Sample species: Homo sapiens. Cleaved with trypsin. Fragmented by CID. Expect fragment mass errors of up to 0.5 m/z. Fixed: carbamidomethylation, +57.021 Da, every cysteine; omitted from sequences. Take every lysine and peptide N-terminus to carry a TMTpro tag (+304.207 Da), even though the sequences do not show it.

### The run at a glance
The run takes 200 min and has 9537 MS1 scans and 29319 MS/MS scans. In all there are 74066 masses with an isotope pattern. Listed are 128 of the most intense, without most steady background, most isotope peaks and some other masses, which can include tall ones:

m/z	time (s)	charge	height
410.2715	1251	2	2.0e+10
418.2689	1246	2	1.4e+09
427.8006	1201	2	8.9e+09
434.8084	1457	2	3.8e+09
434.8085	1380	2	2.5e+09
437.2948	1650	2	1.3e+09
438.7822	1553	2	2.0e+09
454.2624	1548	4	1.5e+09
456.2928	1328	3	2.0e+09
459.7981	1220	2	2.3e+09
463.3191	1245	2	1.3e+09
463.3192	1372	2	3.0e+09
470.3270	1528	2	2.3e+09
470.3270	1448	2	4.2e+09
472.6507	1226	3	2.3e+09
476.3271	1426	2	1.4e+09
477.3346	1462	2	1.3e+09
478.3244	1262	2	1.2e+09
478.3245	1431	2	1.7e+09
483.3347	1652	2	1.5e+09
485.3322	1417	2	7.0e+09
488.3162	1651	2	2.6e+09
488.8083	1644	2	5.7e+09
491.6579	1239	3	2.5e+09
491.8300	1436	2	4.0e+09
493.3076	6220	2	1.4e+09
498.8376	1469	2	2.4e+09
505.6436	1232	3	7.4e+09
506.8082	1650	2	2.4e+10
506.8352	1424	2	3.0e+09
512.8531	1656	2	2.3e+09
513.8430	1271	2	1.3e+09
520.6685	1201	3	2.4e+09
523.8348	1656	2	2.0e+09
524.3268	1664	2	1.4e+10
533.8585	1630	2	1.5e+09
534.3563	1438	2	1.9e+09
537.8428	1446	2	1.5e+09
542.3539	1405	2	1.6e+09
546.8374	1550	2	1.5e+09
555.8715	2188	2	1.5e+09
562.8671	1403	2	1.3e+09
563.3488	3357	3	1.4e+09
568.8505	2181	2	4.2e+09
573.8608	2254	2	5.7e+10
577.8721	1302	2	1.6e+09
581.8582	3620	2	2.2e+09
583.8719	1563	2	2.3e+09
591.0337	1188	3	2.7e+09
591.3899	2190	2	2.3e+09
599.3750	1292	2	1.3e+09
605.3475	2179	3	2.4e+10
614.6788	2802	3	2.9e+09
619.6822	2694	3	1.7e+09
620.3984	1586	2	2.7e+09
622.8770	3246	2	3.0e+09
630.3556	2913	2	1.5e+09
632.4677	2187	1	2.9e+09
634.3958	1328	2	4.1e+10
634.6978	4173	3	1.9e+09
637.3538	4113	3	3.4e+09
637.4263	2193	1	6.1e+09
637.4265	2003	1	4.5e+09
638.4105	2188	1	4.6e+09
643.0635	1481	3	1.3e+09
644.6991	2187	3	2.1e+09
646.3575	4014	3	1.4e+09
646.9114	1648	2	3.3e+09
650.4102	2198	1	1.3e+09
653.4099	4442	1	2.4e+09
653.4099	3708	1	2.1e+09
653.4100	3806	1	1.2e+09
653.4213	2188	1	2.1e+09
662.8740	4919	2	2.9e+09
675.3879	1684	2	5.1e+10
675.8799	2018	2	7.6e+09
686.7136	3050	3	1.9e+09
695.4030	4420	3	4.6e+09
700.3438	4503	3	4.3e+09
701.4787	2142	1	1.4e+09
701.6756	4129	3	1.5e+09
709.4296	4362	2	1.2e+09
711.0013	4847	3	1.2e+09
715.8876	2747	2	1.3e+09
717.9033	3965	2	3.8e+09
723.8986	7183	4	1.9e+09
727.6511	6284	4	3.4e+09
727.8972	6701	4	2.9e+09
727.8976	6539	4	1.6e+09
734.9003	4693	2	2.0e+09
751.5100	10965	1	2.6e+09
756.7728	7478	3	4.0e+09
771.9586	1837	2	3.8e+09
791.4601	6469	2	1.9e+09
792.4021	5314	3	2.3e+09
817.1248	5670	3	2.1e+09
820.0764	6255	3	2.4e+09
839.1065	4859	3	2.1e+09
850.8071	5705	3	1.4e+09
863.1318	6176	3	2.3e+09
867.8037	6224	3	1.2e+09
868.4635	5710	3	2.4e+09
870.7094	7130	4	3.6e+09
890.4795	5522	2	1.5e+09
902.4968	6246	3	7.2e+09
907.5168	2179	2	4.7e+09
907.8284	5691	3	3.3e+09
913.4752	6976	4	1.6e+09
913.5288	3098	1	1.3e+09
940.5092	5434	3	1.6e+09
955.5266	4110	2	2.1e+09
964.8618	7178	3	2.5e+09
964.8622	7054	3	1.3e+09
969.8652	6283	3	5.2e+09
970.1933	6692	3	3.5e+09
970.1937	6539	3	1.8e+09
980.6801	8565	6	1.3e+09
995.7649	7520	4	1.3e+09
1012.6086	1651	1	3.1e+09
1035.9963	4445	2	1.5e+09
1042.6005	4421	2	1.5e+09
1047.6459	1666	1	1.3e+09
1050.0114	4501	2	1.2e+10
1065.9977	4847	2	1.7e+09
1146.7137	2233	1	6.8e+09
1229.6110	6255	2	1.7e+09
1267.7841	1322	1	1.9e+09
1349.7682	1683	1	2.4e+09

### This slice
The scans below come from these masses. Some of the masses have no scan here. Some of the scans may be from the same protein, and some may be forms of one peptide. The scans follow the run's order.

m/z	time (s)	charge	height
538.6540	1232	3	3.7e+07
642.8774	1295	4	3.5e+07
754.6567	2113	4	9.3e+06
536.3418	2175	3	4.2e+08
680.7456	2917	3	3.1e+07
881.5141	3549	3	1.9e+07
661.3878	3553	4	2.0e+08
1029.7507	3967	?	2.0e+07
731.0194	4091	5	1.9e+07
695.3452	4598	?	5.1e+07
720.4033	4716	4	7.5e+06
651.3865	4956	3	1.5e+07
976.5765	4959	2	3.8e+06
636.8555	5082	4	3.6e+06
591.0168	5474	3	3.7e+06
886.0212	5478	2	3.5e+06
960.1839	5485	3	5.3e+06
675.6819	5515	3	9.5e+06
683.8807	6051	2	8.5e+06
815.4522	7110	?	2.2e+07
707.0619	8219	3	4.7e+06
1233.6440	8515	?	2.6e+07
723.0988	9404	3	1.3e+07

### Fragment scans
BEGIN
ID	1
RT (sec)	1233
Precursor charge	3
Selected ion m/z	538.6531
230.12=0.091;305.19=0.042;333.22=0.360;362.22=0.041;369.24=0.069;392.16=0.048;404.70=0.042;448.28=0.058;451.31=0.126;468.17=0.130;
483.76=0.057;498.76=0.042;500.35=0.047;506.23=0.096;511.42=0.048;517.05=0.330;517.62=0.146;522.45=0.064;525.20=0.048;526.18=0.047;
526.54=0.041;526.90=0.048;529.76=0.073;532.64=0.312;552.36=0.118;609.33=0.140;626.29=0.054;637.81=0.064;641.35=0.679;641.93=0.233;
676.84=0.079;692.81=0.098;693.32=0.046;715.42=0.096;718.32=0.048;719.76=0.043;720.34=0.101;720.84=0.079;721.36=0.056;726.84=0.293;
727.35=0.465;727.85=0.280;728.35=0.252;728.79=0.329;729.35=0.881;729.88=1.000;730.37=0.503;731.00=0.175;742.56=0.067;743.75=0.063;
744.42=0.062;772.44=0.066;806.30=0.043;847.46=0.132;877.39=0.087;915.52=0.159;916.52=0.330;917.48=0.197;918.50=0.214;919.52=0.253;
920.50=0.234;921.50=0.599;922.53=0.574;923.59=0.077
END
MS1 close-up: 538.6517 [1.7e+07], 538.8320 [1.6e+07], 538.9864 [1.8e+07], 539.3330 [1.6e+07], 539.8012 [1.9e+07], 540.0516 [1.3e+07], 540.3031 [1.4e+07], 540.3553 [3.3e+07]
Annotation: 333.22 -> y3 +ASR, 806.30 -> y8, 877.39 -> y9 +A, 641.35 -> b7++, 676.84 -> b8++ +A, 720.34 -> b9++ +S, 532.64 -> parent-H2O+++
Peptide: KASALSDASR (90%)

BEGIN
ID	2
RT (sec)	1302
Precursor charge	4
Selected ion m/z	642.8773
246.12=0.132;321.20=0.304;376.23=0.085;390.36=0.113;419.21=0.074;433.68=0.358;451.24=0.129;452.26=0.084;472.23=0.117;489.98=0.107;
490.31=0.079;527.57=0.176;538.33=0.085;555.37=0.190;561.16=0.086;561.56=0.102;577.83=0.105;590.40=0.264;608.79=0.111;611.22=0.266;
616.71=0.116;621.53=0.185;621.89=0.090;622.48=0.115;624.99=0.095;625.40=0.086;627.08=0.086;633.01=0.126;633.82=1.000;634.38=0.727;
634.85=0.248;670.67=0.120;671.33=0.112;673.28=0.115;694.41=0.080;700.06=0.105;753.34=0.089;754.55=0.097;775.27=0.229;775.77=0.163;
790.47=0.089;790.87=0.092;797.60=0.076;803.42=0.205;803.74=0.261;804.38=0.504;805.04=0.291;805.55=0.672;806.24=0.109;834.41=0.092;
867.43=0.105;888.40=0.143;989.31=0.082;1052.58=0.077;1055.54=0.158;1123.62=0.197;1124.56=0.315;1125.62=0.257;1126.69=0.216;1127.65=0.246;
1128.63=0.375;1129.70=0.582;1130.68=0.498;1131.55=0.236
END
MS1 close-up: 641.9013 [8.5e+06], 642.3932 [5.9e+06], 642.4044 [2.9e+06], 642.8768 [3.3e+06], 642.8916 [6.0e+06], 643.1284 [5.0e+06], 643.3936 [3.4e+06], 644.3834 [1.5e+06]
Annotation: 246.12 -> y2 +AR, 472.23 -> y4 +PE, 673.28 -> y6 +NS, 888.40 -> y8 +SQ, 989.31 -> y9 +T, 790.47 -> b6++, 633.01 -> b9+++ +TSQ
Peptide: KKEPAITSQNSPEAR (40%) / something else (60%)

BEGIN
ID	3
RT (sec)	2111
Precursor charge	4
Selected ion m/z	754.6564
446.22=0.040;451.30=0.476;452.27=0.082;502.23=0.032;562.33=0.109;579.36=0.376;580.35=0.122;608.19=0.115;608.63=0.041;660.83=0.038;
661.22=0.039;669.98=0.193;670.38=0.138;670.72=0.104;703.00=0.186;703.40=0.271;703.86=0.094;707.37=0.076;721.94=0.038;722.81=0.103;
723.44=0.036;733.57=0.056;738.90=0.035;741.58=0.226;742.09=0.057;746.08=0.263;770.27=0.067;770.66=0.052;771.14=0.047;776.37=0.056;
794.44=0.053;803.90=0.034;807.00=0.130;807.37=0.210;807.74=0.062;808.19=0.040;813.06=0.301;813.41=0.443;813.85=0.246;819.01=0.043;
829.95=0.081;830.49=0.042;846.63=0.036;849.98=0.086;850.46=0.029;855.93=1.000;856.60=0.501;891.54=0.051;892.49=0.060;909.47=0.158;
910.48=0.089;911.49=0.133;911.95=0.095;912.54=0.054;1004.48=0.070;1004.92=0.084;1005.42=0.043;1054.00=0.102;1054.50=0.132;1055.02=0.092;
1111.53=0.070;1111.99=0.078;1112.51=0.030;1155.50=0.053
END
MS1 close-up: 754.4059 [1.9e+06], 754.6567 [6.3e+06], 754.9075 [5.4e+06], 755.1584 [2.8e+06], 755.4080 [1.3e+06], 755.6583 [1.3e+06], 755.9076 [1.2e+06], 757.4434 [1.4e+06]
Annotation: 451.30 -> y1 +K, 579.36 -> y2 +Q, 707.37 -> y3 +Q, 794.44 -> y4 +S, 909.47 -> y5 +D, 829.95 -> b12++, 911.49 -> b13++ +Y, 608.19 -> b13+++, 1004.92 -> b14++ +W, 1054.50 -> b15++ +V, 703.40 -> b15+++, 1111.53 -> b16++ +D, 741.58 -> b16+++, 813.41 -> b18+++ +SQ, 855.93 -> b19+++ +Q, 562.33 -> y2-NH3, 891.54 -> y5-H2O, 892.49 -> y5-NH3, 856.60 -> b2-H2O, 846.63 -> a2, 452.27 -> y1 M+1, 580.35 -> y2 M+1, 910.48 -> y5 M+1
Peptide: HKEPGSGSGGGVYWVDSQQK (99%)

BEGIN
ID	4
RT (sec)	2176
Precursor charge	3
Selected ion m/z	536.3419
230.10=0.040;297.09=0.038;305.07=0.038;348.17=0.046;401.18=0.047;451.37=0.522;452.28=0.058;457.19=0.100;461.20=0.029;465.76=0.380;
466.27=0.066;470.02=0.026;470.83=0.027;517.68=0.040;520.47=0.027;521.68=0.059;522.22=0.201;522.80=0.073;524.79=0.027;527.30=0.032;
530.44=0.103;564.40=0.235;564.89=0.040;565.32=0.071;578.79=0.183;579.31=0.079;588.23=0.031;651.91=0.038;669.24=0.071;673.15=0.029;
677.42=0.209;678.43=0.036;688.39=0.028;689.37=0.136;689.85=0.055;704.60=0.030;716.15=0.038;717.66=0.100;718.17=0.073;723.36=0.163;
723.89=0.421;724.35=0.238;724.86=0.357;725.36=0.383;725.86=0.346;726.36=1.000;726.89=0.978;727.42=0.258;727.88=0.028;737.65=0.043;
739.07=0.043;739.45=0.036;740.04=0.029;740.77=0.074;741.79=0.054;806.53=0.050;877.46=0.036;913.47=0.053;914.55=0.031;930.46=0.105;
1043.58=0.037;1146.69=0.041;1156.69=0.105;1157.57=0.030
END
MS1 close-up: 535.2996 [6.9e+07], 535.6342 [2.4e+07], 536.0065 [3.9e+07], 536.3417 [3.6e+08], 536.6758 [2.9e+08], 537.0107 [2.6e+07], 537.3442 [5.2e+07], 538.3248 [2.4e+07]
Annotation: 451.37 -> y1 +K, 564.40 -> y2 +L, 677.42 -> y3 +L, 806.53 -> y4 +E, 877.46 -> y5 +A, 1146.69 -> y8 +PTA, 461.20 -> b1 +R, 930.46 -> b6, 465.76 -> b6++, 1043.58 -> b7 +L, 522.22 -> b7++, 1156.69 -> b8 +L, 578.79 -> b8++, 457.19 -> b6-H2O++ or b6-NH3++, 452.28 -> y1 M+1, 678.43 -> y3 M+1, 1157.57 -> b8 M+1
Peptide: RPTAAELLK (99%)

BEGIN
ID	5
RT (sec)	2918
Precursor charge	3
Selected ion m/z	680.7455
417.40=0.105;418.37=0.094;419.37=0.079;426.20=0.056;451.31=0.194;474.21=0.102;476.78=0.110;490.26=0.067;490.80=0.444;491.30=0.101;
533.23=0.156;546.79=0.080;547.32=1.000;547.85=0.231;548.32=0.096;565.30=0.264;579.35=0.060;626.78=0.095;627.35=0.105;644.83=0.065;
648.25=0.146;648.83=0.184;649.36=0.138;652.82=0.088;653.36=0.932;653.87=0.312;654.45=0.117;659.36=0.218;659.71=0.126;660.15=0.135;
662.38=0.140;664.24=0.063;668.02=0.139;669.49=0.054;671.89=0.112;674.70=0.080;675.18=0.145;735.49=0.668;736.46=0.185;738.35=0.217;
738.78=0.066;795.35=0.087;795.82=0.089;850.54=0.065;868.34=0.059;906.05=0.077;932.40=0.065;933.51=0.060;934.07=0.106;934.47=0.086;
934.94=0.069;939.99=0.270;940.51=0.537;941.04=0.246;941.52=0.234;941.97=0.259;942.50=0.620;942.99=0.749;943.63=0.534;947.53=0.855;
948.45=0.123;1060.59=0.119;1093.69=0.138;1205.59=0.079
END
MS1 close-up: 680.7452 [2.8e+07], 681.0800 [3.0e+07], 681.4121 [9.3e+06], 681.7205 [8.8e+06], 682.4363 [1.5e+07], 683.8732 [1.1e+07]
Annotation: 451.31 -> y1 +K, 565.30 -> y2 +N, 735.49 -> y4 +GL, 850.54 -> y5 +D, 947.53 -> y6 +P, 474.21 -> y6++, 1060.59 -> y7 +L, 490.80 -> b3++ +KNE, 1093.69 -> b4 +L, 653.36 -> b6++ +PD, 738.35 -> b8++ +GL, 795.82 -> b9++ +N, 547.32 -> y2-H2O or b4++, 736.46 -> y4 M+1, 948.45 -> y6 M+1
Peptide: KNELPDGLNK (99%)

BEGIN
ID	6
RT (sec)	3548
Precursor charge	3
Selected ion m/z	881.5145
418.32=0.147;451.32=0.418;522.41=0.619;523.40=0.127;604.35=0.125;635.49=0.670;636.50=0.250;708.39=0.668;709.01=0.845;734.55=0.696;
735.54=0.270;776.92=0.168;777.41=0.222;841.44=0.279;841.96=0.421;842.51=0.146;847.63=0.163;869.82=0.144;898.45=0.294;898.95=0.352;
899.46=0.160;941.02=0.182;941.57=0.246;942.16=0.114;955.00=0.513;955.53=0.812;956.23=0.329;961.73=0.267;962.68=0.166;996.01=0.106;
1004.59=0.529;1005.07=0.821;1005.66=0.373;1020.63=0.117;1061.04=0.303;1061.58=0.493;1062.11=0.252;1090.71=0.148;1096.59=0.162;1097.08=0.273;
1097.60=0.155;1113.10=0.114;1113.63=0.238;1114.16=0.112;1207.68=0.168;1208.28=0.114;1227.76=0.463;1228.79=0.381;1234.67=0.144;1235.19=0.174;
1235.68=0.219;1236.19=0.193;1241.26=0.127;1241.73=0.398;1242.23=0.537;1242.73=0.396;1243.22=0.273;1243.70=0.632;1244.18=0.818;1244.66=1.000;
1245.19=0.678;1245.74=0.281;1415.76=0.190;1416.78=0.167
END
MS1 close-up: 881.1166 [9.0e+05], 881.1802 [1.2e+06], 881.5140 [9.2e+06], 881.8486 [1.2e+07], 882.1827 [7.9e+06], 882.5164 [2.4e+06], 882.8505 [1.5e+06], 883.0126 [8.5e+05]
Annotation: 451.32 -> y1 +K, 522.41 -> y2 +A, 635.49 -> y3 +I, 734.55 -> y4 +V, 847.63 -> y5 +I, 961.73 -> y6 +N, 1090.71 -> y7 +E, 1227.76 -> y8 +H, 1113.10 -> y14++, 418.32 -> b1 +L, 604.35 -> b3 +GE, 1415.76 -> b7, 708.39 -> b7++, 777.41 -> b8++ +H, 841.44 -> b9++ +E, 898.95 -> b10++ +N, 955.00 -> b11++ +I, 1004.59 -> b12++ +V, 1061.58 -> b13++ +I, 1097.08 -> b14++ +A, 523.40 -> y2 M+1, 636.50 -> y3 M+1, 735.54 -> y4 M+1, 962.68 -> y6 M+1, 1228.79 -> y8 M+1, 1416.78 -> b7 M+1
Peptide: LGETYKDHENIVIAK (99%)

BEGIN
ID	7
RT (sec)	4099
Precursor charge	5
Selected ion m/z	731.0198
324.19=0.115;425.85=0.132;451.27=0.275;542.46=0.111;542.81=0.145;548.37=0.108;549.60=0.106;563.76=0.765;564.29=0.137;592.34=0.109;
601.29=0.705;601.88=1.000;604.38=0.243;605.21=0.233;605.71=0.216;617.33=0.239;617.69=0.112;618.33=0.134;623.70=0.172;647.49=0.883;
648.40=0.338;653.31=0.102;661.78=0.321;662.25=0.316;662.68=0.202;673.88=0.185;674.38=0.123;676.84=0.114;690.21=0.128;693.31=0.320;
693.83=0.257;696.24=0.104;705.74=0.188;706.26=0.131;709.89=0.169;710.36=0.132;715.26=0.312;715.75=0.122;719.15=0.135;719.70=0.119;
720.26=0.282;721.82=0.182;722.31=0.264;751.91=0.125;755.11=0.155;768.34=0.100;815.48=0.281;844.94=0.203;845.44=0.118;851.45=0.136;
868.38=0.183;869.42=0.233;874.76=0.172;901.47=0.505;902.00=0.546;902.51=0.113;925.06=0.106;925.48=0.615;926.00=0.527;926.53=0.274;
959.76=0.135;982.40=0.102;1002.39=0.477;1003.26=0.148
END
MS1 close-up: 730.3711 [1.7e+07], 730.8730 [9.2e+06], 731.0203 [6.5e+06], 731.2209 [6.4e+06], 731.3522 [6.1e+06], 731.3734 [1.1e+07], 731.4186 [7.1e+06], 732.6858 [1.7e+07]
Annotation: 451.27 -> y1 +K, 647.49 -> y3 +PV, 662.25 -> y6++ +DKQ, 925.48 -> y10++, 982.40 -> y11++ +L, 425.85 -> b2++ +IK, 902.00 -> b10++, 715.26 -> b13+++ +PED, 1002.39 -> b17+++, 648.40 -> y3 M+1
Peptide: IKPHLM(ox)SQELPEDWDKQPVK (99%)

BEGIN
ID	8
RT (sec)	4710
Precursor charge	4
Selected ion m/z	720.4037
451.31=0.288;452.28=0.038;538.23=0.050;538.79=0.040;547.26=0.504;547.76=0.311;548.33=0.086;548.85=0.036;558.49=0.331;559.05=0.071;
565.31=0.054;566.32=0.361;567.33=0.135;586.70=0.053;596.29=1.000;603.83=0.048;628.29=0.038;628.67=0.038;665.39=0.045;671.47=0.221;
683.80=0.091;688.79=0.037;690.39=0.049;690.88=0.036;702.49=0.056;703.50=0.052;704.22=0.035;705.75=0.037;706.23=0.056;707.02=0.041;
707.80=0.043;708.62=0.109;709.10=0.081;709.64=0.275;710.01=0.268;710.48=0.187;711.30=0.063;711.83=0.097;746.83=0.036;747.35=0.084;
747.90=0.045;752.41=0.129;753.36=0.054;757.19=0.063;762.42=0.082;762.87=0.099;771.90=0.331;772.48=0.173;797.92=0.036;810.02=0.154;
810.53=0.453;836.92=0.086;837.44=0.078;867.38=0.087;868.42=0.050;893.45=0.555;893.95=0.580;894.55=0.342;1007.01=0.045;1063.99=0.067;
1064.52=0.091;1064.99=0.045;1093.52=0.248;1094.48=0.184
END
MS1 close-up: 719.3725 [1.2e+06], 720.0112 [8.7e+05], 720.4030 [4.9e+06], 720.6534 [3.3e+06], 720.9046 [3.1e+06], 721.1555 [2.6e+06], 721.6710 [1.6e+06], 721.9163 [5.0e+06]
Annotation: 451.31 -> y1 +K, 566.32 -> y2 +D, 752.41 -> y3 +W, 867.38 -> y4 +D, 1093.52 -> y6 +PE, 547.26 -> y6++, 708.62 -> b7++, 772.48 -> b8++ +Q, 836.92 -> b9++ +E, 558.49 -> b9+++, 893.95 -> b10++ +L, 596.29 -> b10+++, 1064.52 -> b13++ +PED, 710.01 -> b13+++, 771.90 -> b14+++ +W, 810.53 -> b15+++ +D, 452.28 -> y1 M+1, 567.33 -> y2 M+1, 753.36 -> y3 M+1, 868.42 -> y4 M+1, 1094.48 -> y6 M+1
Peptide: IKPHLMSQELPEDWDK (99%)

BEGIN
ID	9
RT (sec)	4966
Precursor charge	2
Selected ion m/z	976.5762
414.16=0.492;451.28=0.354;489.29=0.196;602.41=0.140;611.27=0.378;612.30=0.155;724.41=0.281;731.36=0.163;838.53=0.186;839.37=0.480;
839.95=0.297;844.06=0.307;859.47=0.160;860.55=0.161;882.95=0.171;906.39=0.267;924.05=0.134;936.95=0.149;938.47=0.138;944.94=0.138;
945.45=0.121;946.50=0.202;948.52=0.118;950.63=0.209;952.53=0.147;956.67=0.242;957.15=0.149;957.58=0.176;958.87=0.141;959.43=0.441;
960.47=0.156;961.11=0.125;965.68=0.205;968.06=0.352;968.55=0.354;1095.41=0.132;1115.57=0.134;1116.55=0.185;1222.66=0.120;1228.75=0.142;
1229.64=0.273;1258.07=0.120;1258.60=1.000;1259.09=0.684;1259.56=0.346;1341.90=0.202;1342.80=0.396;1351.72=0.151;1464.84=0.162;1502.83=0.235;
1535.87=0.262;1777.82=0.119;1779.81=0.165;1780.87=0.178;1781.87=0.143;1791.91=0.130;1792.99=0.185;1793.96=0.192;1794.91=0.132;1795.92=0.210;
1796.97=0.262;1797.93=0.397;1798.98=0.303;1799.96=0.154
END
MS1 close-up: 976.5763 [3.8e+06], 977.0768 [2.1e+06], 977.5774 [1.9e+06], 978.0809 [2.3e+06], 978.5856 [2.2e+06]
Annotation: 451.28 -> y1 +K, 611.27 -> y2 +C, 724.41 -> y3 +I, 965.68 -> y5 +QL, 489.29 -> b2 +LA, 602.41 -> b3 +L, 731.36 -> b4 +E, 859.47 -> b5 +Q, 1115.57 -> b7 +QQ, 1228.75 -> b8 +L, 1341.90 -> b9 +I, 948.52 -> y5-NH3, 968.55 -> parent-NH3++, 612.30 -> y2 M+1
Peptide: LALEQQQLICK (90%)

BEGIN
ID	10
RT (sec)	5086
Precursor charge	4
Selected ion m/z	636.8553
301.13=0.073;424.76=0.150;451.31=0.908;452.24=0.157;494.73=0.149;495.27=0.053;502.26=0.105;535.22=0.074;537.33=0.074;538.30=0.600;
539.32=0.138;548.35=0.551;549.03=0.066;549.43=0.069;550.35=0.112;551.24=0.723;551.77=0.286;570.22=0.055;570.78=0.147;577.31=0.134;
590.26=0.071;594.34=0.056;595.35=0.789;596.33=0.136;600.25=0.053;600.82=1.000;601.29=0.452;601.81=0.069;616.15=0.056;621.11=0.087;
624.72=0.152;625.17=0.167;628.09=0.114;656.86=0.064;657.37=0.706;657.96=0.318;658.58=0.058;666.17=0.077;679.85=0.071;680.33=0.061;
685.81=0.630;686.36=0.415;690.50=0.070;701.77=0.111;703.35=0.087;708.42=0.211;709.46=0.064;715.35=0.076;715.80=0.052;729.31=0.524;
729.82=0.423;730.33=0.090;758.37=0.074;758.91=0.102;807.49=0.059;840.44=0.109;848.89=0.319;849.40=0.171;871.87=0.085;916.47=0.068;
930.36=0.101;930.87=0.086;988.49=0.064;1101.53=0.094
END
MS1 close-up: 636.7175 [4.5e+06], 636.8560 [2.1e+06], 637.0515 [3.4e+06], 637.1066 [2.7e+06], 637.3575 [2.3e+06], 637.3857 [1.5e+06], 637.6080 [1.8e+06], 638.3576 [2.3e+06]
Annotation: 451.31 -> y1 +K, 548.35 -> y2 +P, 685.81 -> y3 +H, 849.40 -> b13++, 930.87 -> b14++ +Y, 624.72 -> y8-H2O++, 703.35 -> b4 or y16-H2O+++, 452.24 -> y1 M+1
Peptide: DGIIVNIIHNTSDYHPK (99%)

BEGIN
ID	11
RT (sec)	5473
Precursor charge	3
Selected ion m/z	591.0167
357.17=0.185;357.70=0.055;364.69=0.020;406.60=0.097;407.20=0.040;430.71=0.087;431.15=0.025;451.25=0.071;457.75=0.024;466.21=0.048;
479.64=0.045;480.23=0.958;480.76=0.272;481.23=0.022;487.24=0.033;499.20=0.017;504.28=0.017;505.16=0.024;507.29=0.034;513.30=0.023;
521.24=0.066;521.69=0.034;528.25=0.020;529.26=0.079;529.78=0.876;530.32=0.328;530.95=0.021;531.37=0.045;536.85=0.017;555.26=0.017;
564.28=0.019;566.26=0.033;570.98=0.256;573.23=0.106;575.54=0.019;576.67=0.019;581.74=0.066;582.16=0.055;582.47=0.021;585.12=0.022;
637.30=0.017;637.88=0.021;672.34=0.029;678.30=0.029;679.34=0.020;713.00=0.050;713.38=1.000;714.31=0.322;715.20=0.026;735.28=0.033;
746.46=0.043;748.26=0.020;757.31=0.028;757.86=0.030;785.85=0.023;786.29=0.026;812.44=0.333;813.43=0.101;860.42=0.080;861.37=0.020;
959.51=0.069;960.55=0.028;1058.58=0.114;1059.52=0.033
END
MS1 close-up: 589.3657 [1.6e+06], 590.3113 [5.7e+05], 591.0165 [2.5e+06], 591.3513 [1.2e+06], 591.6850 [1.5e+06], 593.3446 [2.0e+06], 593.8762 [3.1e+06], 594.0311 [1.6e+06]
Annotation: 487.24 -> y4, 713.38 -> y6 +PE, 357.17 -> y6++, 812.44 -> y7 +V, 406.60 -> y7++, 746.46 -> b5, 860.42 -> b6 +N, 430.71 -> b6++, 959.51 -> b7 +V, 480.23 -> b7++, 1058.58 -> b8 +V, 529.78 -> b8++, 678.30 -> b11++ +PEA, 714.31 -> y6 M+1, 813.43 -> y7 M+1, 861.37 -> b6 M+1, 960.55 -> b7 M+1, 1059.52 -> b8 M+1
Peptide: LLGSANVVPEALQR (90%)

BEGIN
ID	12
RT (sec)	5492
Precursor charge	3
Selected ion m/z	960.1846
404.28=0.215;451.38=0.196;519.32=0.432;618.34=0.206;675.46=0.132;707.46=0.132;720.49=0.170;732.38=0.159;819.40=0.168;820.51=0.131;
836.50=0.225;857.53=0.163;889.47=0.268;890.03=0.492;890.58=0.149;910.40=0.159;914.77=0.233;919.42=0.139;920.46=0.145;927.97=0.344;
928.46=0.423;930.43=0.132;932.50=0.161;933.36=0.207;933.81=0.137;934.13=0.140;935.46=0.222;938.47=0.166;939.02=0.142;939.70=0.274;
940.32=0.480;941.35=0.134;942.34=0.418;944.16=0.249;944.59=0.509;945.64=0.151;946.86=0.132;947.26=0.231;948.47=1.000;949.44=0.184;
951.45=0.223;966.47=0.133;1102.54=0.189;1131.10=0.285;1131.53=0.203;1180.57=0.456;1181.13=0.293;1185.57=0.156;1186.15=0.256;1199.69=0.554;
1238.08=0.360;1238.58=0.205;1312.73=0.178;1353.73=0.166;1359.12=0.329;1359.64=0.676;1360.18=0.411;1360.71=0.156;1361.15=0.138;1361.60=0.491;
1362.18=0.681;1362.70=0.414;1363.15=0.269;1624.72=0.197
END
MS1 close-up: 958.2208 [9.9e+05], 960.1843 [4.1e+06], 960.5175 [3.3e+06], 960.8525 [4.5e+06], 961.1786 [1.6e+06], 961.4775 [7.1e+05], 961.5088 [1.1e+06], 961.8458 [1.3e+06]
Annotation: 836.50 -> y5, 1199.69 -> y8 +SFE, 1312.73 -> y9 +L, 966.47 -> y15++, 1102.54 -> y18++ +GSE, 1131.10 -> y19++ +G, 1180.57 -> y20++ +V, 1238.08 -> y21++ +D, 404.28 -> b1 +V, 519.32 -> b2 +D, 618.34 -> b3 +V, 675.46 -> b4 +G, 732.38 -> b5 +G, 819.40 -> b6 +S, 948.47 -> b7 +E, 930.43 -> b7-H2O, 1185.57 -> b10-H2O, 920.46 -> a7, 949.44 -> b7 M+1
Peptide: VDVGGSEPASLSYLSFEGATKR (90%)

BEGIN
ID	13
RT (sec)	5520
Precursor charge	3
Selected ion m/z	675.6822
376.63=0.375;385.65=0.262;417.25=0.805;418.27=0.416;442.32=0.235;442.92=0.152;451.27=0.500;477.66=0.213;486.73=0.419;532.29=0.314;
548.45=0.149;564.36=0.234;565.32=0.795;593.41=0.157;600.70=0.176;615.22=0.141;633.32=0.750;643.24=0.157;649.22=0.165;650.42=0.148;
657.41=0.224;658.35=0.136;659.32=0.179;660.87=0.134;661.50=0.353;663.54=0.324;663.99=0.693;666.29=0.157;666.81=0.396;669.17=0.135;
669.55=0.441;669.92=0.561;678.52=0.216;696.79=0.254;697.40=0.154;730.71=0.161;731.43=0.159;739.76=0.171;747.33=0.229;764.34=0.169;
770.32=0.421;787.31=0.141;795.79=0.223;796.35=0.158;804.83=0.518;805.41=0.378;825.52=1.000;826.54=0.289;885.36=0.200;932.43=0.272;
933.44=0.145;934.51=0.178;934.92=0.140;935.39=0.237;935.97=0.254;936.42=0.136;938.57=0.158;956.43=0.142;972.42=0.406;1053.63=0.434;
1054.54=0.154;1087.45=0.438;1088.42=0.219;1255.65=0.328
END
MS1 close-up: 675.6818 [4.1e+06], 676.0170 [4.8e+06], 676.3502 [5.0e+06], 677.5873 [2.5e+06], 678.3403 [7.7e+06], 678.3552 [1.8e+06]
Annotation: 417.25 -> y3 +NQR, 532.29 -> y4 +D, 633.32 -> y5 +T, 770.32 -> y6 +H, 385.65 -> y6++, 885.36 -> y7 +D, 972.42 -> y8 +S, 486.73 -> y8++, 1087.45 -> y9 +D, 600.70 -> y10++ +I, 730.71 -> y12++ +IF, 565.32 -> b2 +LF, 678.52 -> b3 +I, 825.52 -> b4 +F, 938.57 -> b5 +I, 1053.63 -> b6 +D, 1255.65 -> b8 +SD, 696.79 -> b9++ +H, 747.33 -> b10++ +T, 805.41 -> b11++ +D, 669.92 -> parent-H2O+++, 826.54 -> b4 M+1, 1054.54 -> b6 M+1, 1088.42 -> y9 M+1
Peptide: LFIFIDSDHTDNQR (99%)

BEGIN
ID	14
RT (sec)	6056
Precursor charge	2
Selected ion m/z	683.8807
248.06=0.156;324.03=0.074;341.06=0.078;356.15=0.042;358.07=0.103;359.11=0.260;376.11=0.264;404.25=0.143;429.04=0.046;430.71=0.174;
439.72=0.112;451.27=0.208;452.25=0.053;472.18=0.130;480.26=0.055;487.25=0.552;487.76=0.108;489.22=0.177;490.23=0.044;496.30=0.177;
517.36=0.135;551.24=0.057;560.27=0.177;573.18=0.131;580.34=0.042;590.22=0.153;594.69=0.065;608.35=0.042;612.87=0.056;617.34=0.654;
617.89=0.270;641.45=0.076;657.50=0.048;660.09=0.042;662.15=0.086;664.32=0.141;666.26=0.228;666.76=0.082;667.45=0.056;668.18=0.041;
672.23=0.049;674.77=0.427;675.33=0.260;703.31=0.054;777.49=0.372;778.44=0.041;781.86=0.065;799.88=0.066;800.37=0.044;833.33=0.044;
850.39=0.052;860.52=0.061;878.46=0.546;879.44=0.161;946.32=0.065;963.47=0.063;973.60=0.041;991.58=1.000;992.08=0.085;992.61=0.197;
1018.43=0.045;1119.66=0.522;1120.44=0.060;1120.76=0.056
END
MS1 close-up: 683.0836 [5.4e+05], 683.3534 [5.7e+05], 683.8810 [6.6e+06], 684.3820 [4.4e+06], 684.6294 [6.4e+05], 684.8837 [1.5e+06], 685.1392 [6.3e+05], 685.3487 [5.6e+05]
Annotation: 248.06 -> y2 +ND, 376.11 -> y3 +Q, 489.22 -> y4 +L, 590.22 -> y5 +T, 703.31 -> y6 +L, 850.39 -> y7 +M(ox), 963.47 -> y8 +L, 404.25 -> b1 +V, 517.36 -> b2 +L, 664.32 -> b3 +M(ox), 777.49 -> b4 +L, 878.46 -> b5 +T, 991.58 -> b6 +L, 1119.66 -> b7 +Q, 358.07 -> y3-H2O, 359.11 -> y3-NH3, 472.18 -> y4-NH3, 573.18 -> y5-NH3, 833.33 -> y7-NH3, 860.52 -> b5-H2O, 973.60 -> b6-H2O, 674.77 -> parent-H2O++, 490.23 -> y4 M+1, 778.44 -> b4 M+1, 879.44 -> b5 M+1
Peptide: VLM(ox)LTLQND (99%)

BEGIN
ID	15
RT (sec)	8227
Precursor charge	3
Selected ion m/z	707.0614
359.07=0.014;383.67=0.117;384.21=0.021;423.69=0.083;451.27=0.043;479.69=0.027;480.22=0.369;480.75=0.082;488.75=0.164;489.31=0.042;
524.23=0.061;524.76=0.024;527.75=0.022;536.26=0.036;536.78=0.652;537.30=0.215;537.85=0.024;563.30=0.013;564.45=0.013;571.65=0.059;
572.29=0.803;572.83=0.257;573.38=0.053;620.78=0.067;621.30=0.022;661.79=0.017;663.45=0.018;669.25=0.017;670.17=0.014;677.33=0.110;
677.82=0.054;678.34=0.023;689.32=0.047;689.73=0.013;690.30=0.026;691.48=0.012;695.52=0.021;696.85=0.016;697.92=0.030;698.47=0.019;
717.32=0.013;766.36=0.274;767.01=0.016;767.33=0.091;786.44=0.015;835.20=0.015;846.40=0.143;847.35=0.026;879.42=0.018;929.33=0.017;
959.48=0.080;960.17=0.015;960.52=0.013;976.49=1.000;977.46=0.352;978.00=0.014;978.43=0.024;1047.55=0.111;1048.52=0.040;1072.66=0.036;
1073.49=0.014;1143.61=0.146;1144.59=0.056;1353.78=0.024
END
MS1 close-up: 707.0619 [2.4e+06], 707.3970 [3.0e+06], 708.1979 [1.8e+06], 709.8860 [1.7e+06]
Annotation: 572.29 -> y4, 766.36 -> y6 +PP, 383.67 -> y6++, 976.49 -> y8 +PL, 488.75 -> y8++, 1047.55 -> y9 +A, 524.23 -> y9++, 846.40 -> b5, 423.69 -> b5++, 959.48 -> b6 +L, 1072.66 -> b7 +L, 536.78 -> b7++, 1143.61 -> b8 +A, 620.78 -> b9++ +P, 1353.78 -> b10 +L, 677.33 -> b10++, 479.69 -> y8-H2O++, 480.75 -> b6++ or y8-NH3++, 847.35 -> b5 M+1, 977.46 -> y8 M+1, 1048.52 -> y9 M+1, 1073.49 -> b7 M+1, 1144.59 -> b8 M+1
Peptide: DTPVELLAPLPPYFSR (99%)

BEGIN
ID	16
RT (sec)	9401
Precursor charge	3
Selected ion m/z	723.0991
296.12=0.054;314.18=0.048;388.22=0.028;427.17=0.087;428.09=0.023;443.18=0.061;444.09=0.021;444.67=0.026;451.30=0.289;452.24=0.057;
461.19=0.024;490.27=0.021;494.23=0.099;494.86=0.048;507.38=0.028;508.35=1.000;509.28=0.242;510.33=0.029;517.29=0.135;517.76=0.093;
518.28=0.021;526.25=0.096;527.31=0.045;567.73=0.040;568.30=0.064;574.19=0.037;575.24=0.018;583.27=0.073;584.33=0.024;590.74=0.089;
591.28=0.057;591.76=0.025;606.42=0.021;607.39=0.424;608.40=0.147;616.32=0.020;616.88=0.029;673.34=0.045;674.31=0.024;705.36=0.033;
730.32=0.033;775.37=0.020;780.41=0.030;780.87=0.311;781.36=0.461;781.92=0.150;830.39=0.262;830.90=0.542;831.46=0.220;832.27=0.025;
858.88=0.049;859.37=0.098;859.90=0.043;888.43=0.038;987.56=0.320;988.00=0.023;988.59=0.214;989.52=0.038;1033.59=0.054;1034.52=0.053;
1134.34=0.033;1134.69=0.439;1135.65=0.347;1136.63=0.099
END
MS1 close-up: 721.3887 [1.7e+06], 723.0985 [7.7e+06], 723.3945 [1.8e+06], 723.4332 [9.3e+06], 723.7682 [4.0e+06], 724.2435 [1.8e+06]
Annotation: 451.30 -> y1 +K, 508.35 -> y2 +G, 607.39 -> y3 +V, 1033.59 -> y7, 517.29 -> y7++, 590.74 -> y8++ +F, 775.37 -> b4, 888.43 -> b5 +L, 987.56 -> b6 +V, 494.23 -> b6++, 1134.69 -> b7 +F, 781.36 -> b11++, 830.90 -> b12++ +V, 859.37 -> b13++ +G, 490.27 -> y2-H2O, 452.24 -> y1 M+1, 509.28 -> y2 M+1, 608.40 -> y3 M+1, 1135.65 -> b7 M+1
Peptide: ILEDLVFPSEIVGK (99%)

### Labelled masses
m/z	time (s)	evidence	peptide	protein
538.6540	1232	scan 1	KASALSDASR	TBC1D31
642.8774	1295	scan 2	KKEPAITSQNSPEAR (only a guess)	TCEA1, if the peptide is right
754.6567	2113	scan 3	HKEPGSGSGGGVYWVDSQQK	EXOSC3
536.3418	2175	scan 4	RPTAAELLK	STK39
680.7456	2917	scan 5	KNELPDGLNK	TBC1D31
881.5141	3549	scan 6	LGETYKDHENIVIAK	P4HB
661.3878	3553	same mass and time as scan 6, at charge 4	LGETYKDHENIVIAK	P4HB
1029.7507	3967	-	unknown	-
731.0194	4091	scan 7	IKPHLM(ox)SQELPEDWDKQPVK	P4HB
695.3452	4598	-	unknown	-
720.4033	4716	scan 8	IKPHLMSQELPEDWDK	P4HB
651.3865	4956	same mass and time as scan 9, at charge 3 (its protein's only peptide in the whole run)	LALEQQQLICK	CHERP (rests on one peptide)
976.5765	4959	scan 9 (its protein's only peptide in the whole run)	LALEQQQLICK	CHERP (rests on one peptide)
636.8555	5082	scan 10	DGIIVNIIHNTSDYHPK	TBC1D31
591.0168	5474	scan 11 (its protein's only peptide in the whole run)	LLGSANVVPEALQR	MICAL1 (rests on one peptide)
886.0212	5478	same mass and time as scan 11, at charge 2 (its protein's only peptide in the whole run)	LLGSANVVPEALQR	MICAL1 (rests on one peptide)
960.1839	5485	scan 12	VDVGGSEPASLSYLSFEGATKR	EXOSC3
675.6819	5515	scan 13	LFIFIDSDHTDNQR	P4HB
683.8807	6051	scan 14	VLM(ox)LTLQND	STK39 (or a close relative)
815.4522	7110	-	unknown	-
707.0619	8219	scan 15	DTPVELLAPLPPYFSR	RPUSD3
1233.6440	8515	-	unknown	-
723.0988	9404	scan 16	ILEDLVFPSEIVGK	RPS7

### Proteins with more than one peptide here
- Scans 1, 5 and 10: 3 peptides of TBC1 domain family member 31 (TBC1D31, Q96DN5). These scans cover residues 25-41, 403-412 and 961-970 of its 1066 residues.
- Scans 3 and 12: 2 peptides of Exosome complex component RRP40 (EXOSC3, Q9NQT5). These scans cover residues 88-107 and 131-152 of its 275 residues.
- Scans 4 and 14: 2 peptides of STE20/SPS1-related proline-alanine-rich protein kinase (STK39, Q9UEW8). These scans cover residues 281-289 and 325-333 of its 545 residues. 1 of the peptides could also come from a close relative.
- Scans 6, 7, 8 and 13: 4 peptides of Protein disulfide-isomerase (P4HB, P07237). These scans cover residues 287-300, 351-370 and 410-424 of its 508 residues.